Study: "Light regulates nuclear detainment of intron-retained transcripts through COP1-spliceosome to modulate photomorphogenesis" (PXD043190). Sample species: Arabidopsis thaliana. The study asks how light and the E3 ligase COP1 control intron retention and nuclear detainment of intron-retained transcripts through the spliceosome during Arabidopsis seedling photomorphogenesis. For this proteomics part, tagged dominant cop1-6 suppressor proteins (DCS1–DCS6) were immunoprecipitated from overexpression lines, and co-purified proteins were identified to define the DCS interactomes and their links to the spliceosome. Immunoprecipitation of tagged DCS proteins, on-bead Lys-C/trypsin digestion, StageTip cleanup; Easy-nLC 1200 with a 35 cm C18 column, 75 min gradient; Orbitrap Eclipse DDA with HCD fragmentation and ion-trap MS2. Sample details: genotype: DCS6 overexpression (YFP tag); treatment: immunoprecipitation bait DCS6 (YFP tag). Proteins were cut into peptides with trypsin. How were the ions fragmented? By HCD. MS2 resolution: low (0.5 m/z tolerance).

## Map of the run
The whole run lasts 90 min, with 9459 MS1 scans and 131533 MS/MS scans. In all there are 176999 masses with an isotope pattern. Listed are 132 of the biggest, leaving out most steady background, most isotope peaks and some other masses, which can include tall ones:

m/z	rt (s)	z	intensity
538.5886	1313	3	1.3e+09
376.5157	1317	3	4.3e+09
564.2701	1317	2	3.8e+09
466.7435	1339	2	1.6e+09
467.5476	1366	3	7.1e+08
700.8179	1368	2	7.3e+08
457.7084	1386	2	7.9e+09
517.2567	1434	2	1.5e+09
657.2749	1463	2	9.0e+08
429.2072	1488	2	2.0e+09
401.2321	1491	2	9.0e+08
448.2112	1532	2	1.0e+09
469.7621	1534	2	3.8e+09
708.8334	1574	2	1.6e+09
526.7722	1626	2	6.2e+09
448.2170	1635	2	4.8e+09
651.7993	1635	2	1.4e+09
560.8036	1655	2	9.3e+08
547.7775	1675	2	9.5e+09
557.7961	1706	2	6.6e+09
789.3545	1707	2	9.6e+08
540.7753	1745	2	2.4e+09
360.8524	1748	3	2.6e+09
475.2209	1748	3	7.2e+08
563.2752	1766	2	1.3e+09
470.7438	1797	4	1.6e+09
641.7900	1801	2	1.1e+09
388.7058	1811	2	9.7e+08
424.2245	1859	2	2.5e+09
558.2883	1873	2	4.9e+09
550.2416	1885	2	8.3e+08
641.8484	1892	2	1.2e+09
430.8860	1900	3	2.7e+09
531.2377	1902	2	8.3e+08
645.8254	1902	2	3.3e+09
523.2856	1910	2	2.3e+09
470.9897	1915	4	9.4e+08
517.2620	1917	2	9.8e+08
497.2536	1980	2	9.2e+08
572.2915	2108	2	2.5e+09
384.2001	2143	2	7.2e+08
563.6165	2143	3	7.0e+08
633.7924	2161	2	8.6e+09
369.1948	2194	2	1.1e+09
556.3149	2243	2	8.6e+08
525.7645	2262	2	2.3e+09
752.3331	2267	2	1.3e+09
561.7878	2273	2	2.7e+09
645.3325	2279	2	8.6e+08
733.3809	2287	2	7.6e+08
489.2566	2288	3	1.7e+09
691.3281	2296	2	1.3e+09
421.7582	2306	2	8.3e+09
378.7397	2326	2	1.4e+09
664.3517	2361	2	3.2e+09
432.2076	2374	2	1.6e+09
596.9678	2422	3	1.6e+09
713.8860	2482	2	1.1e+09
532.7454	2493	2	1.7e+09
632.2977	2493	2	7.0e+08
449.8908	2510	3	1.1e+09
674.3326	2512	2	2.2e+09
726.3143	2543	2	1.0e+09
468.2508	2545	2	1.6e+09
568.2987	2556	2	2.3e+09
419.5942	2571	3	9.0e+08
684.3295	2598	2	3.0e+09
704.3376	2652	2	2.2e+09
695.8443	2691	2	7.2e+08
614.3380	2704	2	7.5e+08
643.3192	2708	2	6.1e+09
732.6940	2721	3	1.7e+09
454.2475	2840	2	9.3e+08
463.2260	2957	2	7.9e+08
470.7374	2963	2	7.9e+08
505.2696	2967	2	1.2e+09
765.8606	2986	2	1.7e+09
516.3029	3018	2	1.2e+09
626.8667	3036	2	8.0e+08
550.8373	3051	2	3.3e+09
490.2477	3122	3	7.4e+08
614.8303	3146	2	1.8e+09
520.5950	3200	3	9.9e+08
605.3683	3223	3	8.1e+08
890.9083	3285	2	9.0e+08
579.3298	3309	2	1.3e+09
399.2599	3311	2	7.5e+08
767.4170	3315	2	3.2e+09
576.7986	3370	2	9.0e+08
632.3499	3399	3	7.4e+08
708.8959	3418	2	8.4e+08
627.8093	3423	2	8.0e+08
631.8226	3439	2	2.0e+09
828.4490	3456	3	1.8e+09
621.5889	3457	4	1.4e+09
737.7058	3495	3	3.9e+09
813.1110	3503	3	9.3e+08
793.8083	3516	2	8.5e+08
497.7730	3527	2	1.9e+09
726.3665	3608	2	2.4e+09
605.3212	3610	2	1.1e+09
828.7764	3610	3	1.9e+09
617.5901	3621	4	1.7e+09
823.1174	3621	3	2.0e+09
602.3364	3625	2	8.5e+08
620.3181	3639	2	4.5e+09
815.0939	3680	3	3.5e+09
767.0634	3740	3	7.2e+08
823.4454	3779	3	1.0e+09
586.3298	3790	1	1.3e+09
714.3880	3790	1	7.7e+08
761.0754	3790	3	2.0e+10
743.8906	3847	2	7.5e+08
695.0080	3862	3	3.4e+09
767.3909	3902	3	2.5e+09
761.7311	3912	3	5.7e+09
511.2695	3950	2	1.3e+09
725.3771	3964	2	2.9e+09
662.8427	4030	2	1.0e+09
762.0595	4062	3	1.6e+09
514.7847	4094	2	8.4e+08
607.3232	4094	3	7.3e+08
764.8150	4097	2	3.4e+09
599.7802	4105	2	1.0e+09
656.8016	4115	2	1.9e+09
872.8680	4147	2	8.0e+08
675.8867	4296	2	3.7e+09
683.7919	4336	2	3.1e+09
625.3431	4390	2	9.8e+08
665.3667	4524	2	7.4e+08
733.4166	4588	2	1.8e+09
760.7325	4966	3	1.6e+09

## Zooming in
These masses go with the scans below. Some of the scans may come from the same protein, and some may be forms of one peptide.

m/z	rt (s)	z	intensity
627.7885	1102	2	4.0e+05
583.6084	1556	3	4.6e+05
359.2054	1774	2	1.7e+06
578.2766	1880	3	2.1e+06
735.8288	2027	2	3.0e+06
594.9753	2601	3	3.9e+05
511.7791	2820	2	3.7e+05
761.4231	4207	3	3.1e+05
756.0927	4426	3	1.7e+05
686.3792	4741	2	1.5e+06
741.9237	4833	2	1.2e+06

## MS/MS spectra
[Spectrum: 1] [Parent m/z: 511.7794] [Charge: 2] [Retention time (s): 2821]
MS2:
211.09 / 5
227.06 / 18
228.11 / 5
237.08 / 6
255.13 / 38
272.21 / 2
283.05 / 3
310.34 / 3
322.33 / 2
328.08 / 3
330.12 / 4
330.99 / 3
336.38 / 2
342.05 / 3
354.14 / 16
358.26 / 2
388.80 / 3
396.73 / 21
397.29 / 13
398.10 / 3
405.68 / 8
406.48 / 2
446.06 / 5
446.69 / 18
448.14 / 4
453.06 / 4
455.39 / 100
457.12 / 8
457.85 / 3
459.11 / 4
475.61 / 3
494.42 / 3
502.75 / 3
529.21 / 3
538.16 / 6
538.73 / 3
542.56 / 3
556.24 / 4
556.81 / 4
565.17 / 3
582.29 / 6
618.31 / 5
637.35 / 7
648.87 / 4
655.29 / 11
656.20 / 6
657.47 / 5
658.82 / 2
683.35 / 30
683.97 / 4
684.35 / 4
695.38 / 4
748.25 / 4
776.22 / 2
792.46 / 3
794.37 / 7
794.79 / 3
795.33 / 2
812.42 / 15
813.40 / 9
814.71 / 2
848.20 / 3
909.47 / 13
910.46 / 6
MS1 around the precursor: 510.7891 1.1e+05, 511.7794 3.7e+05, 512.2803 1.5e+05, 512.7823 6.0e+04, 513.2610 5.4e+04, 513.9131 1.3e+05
Assignment: LPETEVVHV 0.99
Source protein: hypothetical protein (AT9943_LOCUS4660, A0A7G2E065)
What each peak is: y8++ (455.39), y2+ (255.13), y6+ (683.35), y4++ (227.06), y3+ (354.14), y7+ (812.42), y8+ (909.47), y7+ iso1 (813.40), y7-H2O+ (794.37), y5+ (582.29), y2-H2O+ (237.08), y8+ iso1 (910.46), b2+ (211.09)

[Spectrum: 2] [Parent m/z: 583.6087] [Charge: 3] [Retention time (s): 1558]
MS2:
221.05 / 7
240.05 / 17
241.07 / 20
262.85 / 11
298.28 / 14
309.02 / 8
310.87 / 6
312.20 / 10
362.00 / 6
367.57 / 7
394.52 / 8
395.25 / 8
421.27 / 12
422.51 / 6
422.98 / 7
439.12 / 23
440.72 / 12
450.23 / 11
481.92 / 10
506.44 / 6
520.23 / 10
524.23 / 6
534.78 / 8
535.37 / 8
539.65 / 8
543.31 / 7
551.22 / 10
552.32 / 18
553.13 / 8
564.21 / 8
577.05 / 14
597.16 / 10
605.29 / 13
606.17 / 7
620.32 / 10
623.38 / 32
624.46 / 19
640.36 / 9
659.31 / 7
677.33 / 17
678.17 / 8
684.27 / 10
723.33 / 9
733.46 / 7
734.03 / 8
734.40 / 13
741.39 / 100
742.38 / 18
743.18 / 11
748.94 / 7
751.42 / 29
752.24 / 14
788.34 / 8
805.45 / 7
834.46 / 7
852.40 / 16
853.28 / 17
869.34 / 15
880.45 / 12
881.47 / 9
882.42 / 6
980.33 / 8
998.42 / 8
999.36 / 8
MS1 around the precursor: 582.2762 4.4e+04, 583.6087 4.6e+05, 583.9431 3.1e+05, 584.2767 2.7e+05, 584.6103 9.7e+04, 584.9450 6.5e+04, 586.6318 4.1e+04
Assignment: SLHTIAQEQGSM(+15.99)DSTK 0.99
Source protein: NADPH--cytochrome P450 reductase 2 (ATR2, Q9SUM3)
What each peak is: y7+ (741.39), b6+ (623.38), b7+ (751.42), b4+ (439.12), y7+ iso1 (742.38), b5+ (552.32), y8+ (869.34), b7+ iso1 (752.24), b11++ (577.05), b6-H2O+ (605.29), b7-NH3+ (734.40), b8+ (880.45), b8++ (440.72), b4-H2O+ (421.27), y4+ (450.23), b6++ (312.20), y6+ (684.27), y5+ (597.16), y7-H2O+ (723.33), b8+ iso1 (881.47), y9+ (998.42), b5+ iso1 (553.13), y10++ (564.21), b7-H2O+ (733.46), b6-H2O+ iso1 (606.17)

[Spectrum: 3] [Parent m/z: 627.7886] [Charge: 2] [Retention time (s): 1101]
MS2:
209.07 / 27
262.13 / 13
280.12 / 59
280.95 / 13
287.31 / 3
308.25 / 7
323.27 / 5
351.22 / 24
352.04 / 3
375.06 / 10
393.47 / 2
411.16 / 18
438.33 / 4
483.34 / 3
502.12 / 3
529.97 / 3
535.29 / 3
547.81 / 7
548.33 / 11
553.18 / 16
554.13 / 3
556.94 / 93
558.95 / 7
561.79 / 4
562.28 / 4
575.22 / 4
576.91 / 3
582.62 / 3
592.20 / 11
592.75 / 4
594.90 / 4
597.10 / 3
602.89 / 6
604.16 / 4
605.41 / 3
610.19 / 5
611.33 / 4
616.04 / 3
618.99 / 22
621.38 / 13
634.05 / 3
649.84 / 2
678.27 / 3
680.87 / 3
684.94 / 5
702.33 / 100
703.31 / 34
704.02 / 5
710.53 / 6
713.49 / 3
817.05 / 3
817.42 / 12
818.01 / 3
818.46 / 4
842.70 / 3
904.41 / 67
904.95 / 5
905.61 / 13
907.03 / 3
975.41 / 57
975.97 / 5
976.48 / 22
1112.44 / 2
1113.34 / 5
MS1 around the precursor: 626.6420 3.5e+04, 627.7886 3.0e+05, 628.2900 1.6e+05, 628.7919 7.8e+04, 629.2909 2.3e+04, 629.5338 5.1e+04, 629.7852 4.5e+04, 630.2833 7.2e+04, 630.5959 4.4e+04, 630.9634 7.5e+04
Assignment: AAHASDPTEAER 0.99
Source protein: NADPH--cytochrome P450 reductase 2 (ATR2, Q9SUM3)
What each peak is: y6+ (702.33), y10++ (556.94), y8+ (904.41), b3+ (280.12), y9+ (975.41), y6+ iso1 (703.31), b4+ (351.22), parent-H2O++ (618.99), b6+ (553.18), b3-H2O+ (262.13), y7+ (817.42), y11++ (592.20), y3+ (375.06), a4+ (323.27), b5+ (438.33), b4+ iso1 (352.04), b6-H2O+ (535.29), b6+ iso1 (554.13), y10+ (1112.44)

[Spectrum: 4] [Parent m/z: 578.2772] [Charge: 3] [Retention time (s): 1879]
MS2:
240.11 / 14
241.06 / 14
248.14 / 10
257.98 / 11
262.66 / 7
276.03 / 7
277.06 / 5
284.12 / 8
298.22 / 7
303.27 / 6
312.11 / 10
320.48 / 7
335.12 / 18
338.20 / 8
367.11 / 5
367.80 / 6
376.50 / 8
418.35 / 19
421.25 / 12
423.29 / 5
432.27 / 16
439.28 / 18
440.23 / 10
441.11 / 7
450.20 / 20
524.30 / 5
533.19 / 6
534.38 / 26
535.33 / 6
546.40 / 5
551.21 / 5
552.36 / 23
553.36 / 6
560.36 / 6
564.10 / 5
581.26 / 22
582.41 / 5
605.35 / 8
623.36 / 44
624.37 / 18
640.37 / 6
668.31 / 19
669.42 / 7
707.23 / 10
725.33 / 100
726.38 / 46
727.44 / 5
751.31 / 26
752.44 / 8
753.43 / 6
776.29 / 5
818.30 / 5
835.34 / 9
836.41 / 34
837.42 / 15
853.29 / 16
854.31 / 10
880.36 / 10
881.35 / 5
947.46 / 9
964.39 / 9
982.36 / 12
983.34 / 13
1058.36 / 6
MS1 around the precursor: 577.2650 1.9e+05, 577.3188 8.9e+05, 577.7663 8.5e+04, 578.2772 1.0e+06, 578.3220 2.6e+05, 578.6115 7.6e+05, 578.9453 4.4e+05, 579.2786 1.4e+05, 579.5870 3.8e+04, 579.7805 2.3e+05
Compared with scan 2, this peptide measures about 15.99 Da lighter. The peaks in common include that scan's b4+, b5+, b6+, b6++, b7+, b8+ and y4+. Moved by the same mass: scan 2's y5+ to 581.26, y6+ to 668.31, y7+ to 725.33, y8+ to 853.29, y9+ to 982.36.
Assignment: SLHTIAQEQGSMDSTK 0.99
Source protein: NADPH--cytochrome P450 reductase 2 (ATR2, Q9SUM3)
What each peak is: y7+ (725.33), y7+ iso1 (726.38), b6+ (623.36), b7+ (751.31), b5-H2O+ (534.38), b5+ (552.36), y5+ (581.26), y4+ (450.20), y6+ (668.31), y8-H2O++ (418.35), y3+ (335.12), b4+ (439.28), b6+ iso1 (624.37), y8+ (853.29), y9+ (982.36), b4-H2O+ (421.25), b6++ (312.11), y7-H2O+ (707.23), b8+ (880.36), y2+ (248.14), y8+ iso1 (854.31), y8-H2O+ (835.34), y9-H2O+ (964.39), b7+ iso1 (752.44), b3+ (338.20), b6-H2O+ (605.35), y6+ iso1 (669.42), b5+ iso1 (553.36), b5-H2O+ iso1 (535.33), b10++ (533.19), b8+ iso1 (881.35), y5+ iso1 (582.41)

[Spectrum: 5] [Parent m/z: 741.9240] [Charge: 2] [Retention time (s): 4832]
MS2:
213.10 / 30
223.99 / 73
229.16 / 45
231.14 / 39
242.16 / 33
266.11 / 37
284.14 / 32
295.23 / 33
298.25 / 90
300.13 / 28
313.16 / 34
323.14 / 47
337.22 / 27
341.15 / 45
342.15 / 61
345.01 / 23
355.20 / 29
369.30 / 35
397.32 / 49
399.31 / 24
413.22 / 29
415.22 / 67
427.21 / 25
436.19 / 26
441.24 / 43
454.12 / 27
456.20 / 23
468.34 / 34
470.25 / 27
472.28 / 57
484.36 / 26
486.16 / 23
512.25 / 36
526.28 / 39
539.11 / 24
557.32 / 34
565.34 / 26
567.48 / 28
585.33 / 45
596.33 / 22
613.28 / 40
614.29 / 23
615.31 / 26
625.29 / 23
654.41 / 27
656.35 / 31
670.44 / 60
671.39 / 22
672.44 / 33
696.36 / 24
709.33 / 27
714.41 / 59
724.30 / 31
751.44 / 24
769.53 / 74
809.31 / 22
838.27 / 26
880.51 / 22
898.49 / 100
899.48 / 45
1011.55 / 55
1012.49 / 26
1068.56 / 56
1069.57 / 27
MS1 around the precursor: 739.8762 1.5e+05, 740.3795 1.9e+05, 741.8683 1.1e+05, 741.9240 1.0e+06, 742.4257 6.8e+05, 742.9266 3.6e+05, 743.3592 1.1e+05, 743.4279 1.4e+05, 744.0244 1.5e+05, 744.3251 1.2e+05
Assignment: LALVESGVELGPSVL 0.99
Source protein: NADPH--cytochrome P450 reductase 2 (ATR2, Q9SUM3)
What each peak is: b9+ (898.49), b3+ (298.25), b8+ (769.53), y4+ (415.22), b7+ (670.44), y7+ (714.41), y5+ (472.28), b11+ (1068.56), b10+ (1011.55), b4+ (397.32), b9+ iso1 (899.48), y6+ (585.33), b6+ (613.28), y2+ (231.14), b5+ (526.28), a4+ (369.30), y3-H2O+ (300.13), b11+ iso1 (1069.57), b10+ iso1 (1012.49), b8-H2O+ (751.44), y7-H2O+ (696.36), b6-NH3+ (596.33), b7+ iso1 (671.39), b9-H2O+ (880.51)

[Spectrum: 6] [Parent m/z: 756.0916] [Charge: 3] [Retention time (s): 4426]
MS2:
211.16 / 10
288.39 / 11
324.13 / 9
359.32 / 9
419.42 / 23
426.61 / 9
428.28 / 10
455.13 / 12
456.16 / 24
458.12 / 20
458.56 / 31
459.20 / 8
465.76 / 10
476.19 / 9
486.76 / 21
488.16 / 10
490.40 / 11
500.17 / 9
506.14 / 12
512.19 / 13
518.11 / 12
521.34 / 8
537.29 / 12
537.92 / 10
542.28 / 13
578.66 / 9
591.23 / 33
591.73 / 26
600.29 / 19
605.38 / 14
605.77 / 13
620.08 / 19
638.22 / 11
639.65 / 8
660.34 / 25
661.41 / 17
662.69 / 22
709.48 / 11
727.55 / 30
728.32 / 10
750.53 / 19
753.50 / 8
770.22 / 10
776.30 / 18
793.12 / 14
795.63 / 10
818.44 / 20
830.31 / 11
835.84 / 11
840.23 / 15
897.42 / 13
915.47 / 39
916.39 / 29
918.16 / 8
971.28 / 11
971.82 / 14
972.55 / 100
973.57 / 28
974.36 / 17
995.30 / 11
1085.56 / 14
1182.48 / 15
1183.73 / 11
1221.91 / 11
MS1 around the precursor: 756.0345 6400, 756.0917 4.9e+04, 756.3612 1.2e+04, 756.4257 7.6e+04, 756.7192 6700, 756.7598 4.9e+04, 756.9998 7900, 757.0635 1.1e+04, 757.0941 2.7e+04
Assignment: LPSDSKVPIIMIGPGTGLAPFR 0.99
Source protein: NADPH--cytochrome P450 reductase 2 (ATR2, Q9SUM3)
What each peak is: y10+ (972.55), y9+ (915.47), b11++ (591.23), y9++ (458.56), y9+ iso1 (916.39), y10+ iso1 (973.57), y6+ (660.34), y10++ (486.76), y8+ (818.44), y11+ (1085.56), y4+ (490.40), b2+ (211.16), b5+ (500.17), b15++ (753.50)

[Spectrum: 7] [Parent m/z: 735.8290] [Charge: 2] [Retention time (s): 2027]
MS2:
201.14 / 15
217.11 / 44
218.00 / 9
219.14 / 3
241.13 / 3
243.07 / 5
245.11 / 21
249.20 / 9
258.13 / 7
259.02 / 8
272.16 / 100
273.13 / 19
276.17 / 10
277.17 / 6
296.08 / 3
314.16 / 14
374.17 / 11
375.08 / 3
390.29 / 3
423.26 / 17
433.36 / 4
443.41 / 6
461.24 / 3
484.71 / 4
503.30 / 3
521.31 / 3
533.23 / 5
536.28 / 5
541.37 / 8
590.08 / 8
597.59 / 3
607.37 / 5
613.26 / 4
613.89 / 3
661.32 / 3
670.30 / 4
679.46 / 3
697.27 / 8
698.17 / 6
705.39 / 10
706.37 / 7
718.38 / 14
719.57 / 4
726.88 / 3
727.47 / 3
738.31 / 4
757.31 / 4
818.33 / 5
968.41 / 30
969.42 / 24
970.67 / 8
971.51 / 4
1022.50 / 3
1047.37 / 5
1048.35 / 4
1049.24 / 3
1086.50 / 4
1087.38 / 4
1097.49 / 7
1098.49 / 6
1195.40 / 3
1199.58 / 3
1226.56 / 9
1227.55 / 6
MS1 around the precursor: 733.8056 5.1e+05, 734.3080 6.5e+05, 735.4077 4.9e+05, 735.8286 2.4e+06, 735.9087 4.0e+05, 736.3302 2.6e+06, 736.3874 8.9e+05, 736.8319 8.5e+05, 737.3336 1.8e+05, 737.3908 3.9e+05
Assignment: MIEEPNSEGPDPR 0.99
Source protein: Probable zinc metalloprotease EGY1, chloroplastic (EGY1, Q949Y5)
What each peak is: y2+ (272.16), a2+ (217.11), y9+ (968.41), b2+ (245.11), b3+ (374.17), y11+ (1226.56), y5+ (541.37), b6-NH3+ (697.27), y10+ (1097.49), y11+ iso1 (1227.55), y7+ (757.31), y9++ (484.71), b11+ (1199.58), y11++ (613.89), parent-H2O++ (726.88), b4+ (503.30), b3+ iso1 (375.08)

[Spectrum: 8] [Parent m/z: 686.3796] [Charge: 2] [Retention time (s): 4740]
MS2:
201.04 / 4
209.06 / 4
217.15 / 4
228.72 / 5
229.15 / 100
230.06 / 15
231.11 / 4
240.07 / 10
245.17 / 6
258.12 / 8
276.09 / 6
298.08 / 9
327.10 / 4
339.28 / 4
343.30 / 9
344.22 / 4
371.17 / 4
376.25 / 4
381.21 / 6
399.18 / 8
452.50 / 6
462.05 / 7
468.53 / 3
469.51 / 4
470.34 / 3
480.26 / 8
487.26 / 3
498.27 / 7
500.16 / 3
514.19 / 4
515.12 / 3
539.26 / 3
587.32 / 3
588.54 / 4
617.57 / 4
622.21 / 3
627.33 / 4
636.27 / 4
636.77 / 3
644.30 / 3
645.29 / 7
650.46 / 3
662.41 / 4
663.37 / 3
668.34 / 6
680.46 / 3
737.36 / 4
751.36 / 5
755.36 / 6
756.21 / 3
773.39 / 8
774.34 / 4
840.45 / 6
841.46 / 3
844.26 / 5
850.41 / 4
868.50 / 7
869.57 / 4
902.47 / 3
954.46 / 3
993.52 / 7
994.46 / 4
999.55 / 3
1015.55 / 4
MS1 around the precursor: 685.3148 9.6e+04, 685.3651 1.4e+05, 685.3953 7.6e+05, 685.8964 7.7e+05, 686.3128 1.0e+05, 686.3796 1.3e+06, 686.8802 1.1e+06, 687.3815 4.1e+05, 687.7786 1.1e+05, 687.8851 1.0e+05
Assignment: LSGLPAETVFQPL 0.99
Source protein: hypothetical protein (AT9943_LOCUS4660, A0A7G2E065)
What each peak is: y2+ (229.15), b3-H2O+ (240.07), a4+ (343.30), b3+ (258.12), b9+ (868.50), a9+ (840.45), b7+ (668.34), b8-H2O+ (751.36), y3-H2O+ (339.28), b9-H2O+ (850.41), b2+ (201.04), b9+ iso1 (869.57), b10+ (1015.55), b4+ (371.17), y4-NH3+ (487.26), b6+ (539.26)

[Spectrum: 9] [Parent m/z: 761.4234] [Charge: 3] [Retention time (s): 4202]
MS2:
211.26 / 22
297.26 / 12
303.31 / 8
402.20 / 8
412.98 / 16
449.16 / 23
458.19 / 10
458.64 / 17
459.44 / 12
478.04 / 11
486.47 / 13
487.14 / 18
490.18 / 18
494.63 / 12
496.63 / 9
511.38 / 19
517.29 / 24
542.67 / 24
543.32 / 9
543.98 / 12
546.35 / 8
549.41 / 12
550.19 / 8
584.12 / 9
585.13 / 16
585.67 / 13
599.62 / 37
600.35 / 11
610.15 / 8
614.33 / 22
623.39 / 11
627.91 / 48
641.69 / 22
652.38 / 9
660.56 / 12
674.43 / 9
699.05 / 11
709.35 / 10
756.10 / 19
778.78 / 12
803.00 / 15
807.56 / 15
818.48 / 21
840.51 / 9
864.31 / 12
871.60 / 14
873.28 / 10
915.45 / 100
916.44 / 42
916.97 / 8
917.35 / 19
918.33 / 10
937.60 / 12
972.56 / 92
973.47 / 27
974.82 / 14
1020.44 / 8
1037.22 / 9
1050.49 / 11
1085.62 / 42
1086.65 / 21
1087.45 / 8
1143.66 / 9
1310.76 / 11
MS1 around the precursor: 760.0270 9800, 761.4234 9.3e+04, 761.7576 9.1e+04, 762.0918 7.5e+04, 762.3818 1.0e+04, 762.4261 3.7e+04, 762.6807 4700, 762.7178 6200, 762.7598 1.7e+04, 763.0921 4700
Compared with scan 6, this peptide measures about 16.00 Da heavier. The peaks in common include scan 6's b2+, y4+, y6+, y8+, y9+, y9++, y10+ and y11+. Shifted by that mass, divided by the ion's charge: scan 6's b11++ to 599.62.
Assignment: LPSDSKVPIIM(+15.99)IGPGTGLAPFR 0.99
Source protein: NADPH--cytochrome P450 reductase 2 (ATR2, Q9SUM3)
What each peak is: y9+ (915.45), y10+ (972.56), y9+ iso1 (916.44), y11+ (1085.62), b11++ (599.62), y10+ iso1 (973.47), b2+ (211.26), y8+ (818.48), y11+ iso1 (1086.65), y4+ (490.18), b8++ or b4+ (412.98), b16-H2O++ (803.00), b9+ (937.60), y6+ (660.56), y15++ (778.78), a6+ (600.35), b10+ (1050.49), b12+ (1310.76), b7-H2O+ (709.35), y9++ (458.19), y11++ (543.32), b17++ (840.51), y3-NH3+ (402.20)

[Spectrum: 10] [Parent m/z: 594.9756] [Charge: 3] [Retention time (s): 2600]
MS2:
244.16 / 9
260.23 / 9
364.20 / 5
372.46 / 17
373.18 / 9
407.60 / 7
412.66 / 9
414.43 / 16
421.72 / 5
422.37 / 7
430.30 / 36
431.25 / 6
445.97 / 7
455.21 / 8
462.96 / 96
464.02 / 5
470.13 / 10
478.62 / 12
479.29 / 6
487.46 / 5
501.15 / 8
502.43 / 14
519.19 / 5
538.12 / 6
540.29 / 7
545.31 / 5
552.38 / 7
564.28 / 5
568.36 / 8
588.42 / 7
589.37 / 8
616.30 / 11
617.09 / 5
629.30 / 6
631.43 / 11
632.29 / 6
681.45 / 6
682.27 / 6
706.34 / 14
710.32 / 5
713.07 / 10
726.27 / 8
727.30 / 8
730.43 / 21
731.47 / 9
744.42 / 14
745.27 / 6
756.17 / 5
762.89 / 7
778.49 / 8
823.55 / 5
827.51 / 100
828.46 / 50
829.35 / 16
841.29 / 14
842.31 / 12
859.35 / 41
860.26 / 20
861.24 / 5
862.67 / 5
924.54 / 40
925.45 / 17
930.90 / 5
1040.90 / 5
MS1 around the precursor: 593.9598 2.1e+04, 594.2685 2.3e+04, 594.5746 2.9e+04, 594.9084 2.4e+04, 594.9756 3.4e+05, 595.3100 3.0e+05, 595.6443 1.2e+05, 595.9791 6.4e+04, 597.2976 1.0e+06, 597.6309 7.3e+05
Assignment: KDKEAGDDPPVEEILK 0.99
Source protein: Thioredoxin-like protein AAED1, chloroplastic (At2g37240, Q9ZUU2)
What each peak is: y7+ (827.51), y8++ (462.96), y7+ iso1 (828.46), b8+ (859.35), y8+ (924.54), b8++ (430.30), y6+ (730.43), b8+ iso1 (860.26), y8+ iso1 (925.45), y7++ (414.43), b7+ (744.42), y4+ (502.43), b9++ (478.62), y5+ (631.43), y6+ iso1 (731.47), b2+ (244.16), y3+ or b7++ (373.18), y2+ (260.23), b4+ (501.15), b7+ iso1 (745.27), b6+ (629.30)

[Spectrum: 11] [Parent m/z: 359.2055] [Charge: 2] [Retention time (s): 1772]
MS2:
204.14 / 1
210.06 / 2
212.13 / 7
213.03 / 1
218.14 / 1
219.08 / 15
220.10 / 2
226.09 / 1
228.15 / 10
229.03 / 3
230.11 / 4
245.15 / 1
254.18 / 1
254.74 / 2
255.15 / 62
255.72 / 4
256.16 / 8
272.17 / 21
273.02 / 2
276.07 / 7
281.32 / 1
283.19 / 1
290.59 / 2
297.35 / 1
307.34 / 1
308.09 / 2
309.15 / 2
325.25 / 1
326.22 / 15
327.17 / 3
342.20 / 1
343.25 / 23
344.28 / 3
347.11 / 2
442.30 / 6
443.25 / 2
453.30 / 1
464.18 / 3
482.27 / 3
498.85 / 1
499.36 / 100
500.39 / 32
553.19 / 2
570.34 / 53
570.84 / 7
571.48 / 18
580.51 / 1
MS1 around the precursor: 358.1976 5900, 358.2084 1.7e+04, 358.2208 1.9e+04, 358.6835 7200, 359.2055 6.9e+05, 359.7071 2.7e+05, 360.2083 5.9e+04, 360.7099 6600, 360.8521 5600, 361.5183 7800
Assignment: FAGVAPR 0.99
Source protein: NADPH--cytochrome P450 reductase 2 (ATR2, Q9SUM3)
What each peak is: y5+ (499.36), y2-NH3+ (255.15), y6+ (570.34), y5+ iso1 (500.39), y3+ (343.25), y2+ (272.17), b2+ (219.08), y3-NH3+ (326.22), b3+ (276.07), y4+ (442.30), y5-NH3+ (482.27), y4+ iso1 (443.25)

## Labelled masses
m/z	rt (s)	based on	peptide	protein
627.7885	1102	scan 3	AAHASDPTEAER	ATR2
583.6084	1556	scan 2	SLHTIAQEQGSM(+15.99)DSTK	ATR2
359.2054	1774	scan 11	FAGVAPR	ATR2
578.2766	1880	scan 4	SLHTIAQEQGSMDSTK	ATR2
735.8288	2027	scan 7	MIEEPNSEGPDPR	EGY1
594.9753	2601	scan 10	KDKEAGDDPPVEEILK	At2g37240
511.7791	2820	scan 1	LPETEVVHV	hypothetical protein (A0A7G2E065)
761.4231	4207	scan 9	LPSDSKVPIIM(+15.99)IGPGTGLAPFR	ATR2
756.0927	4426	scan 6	LPSDSKVPIIMIGPGTGLAPFR	ATR2
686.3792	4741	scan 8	LSGLPAETVFQPL	hypothetical protein (A0A7G2E065)
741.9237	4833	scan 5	LALVESGVELGPSVL	ATR2

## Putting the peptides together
- Scans 1 and 8: 2 peptides of hypothetical protein (AT9943_LOCUS4660, A0A7G2E065). These scans cover residues 340-352 and 468-476 of its 593 residues.
- Scans 2, 3, 4, 5, 6, 9 and 11: 5 peptides of NADPH--cytochrome P450 reductase 2 (ATR2, Q9SUM3). These scans cover residues 426-437, 479-485, 555-576, 583-597 and 677-692 of its 711 residues.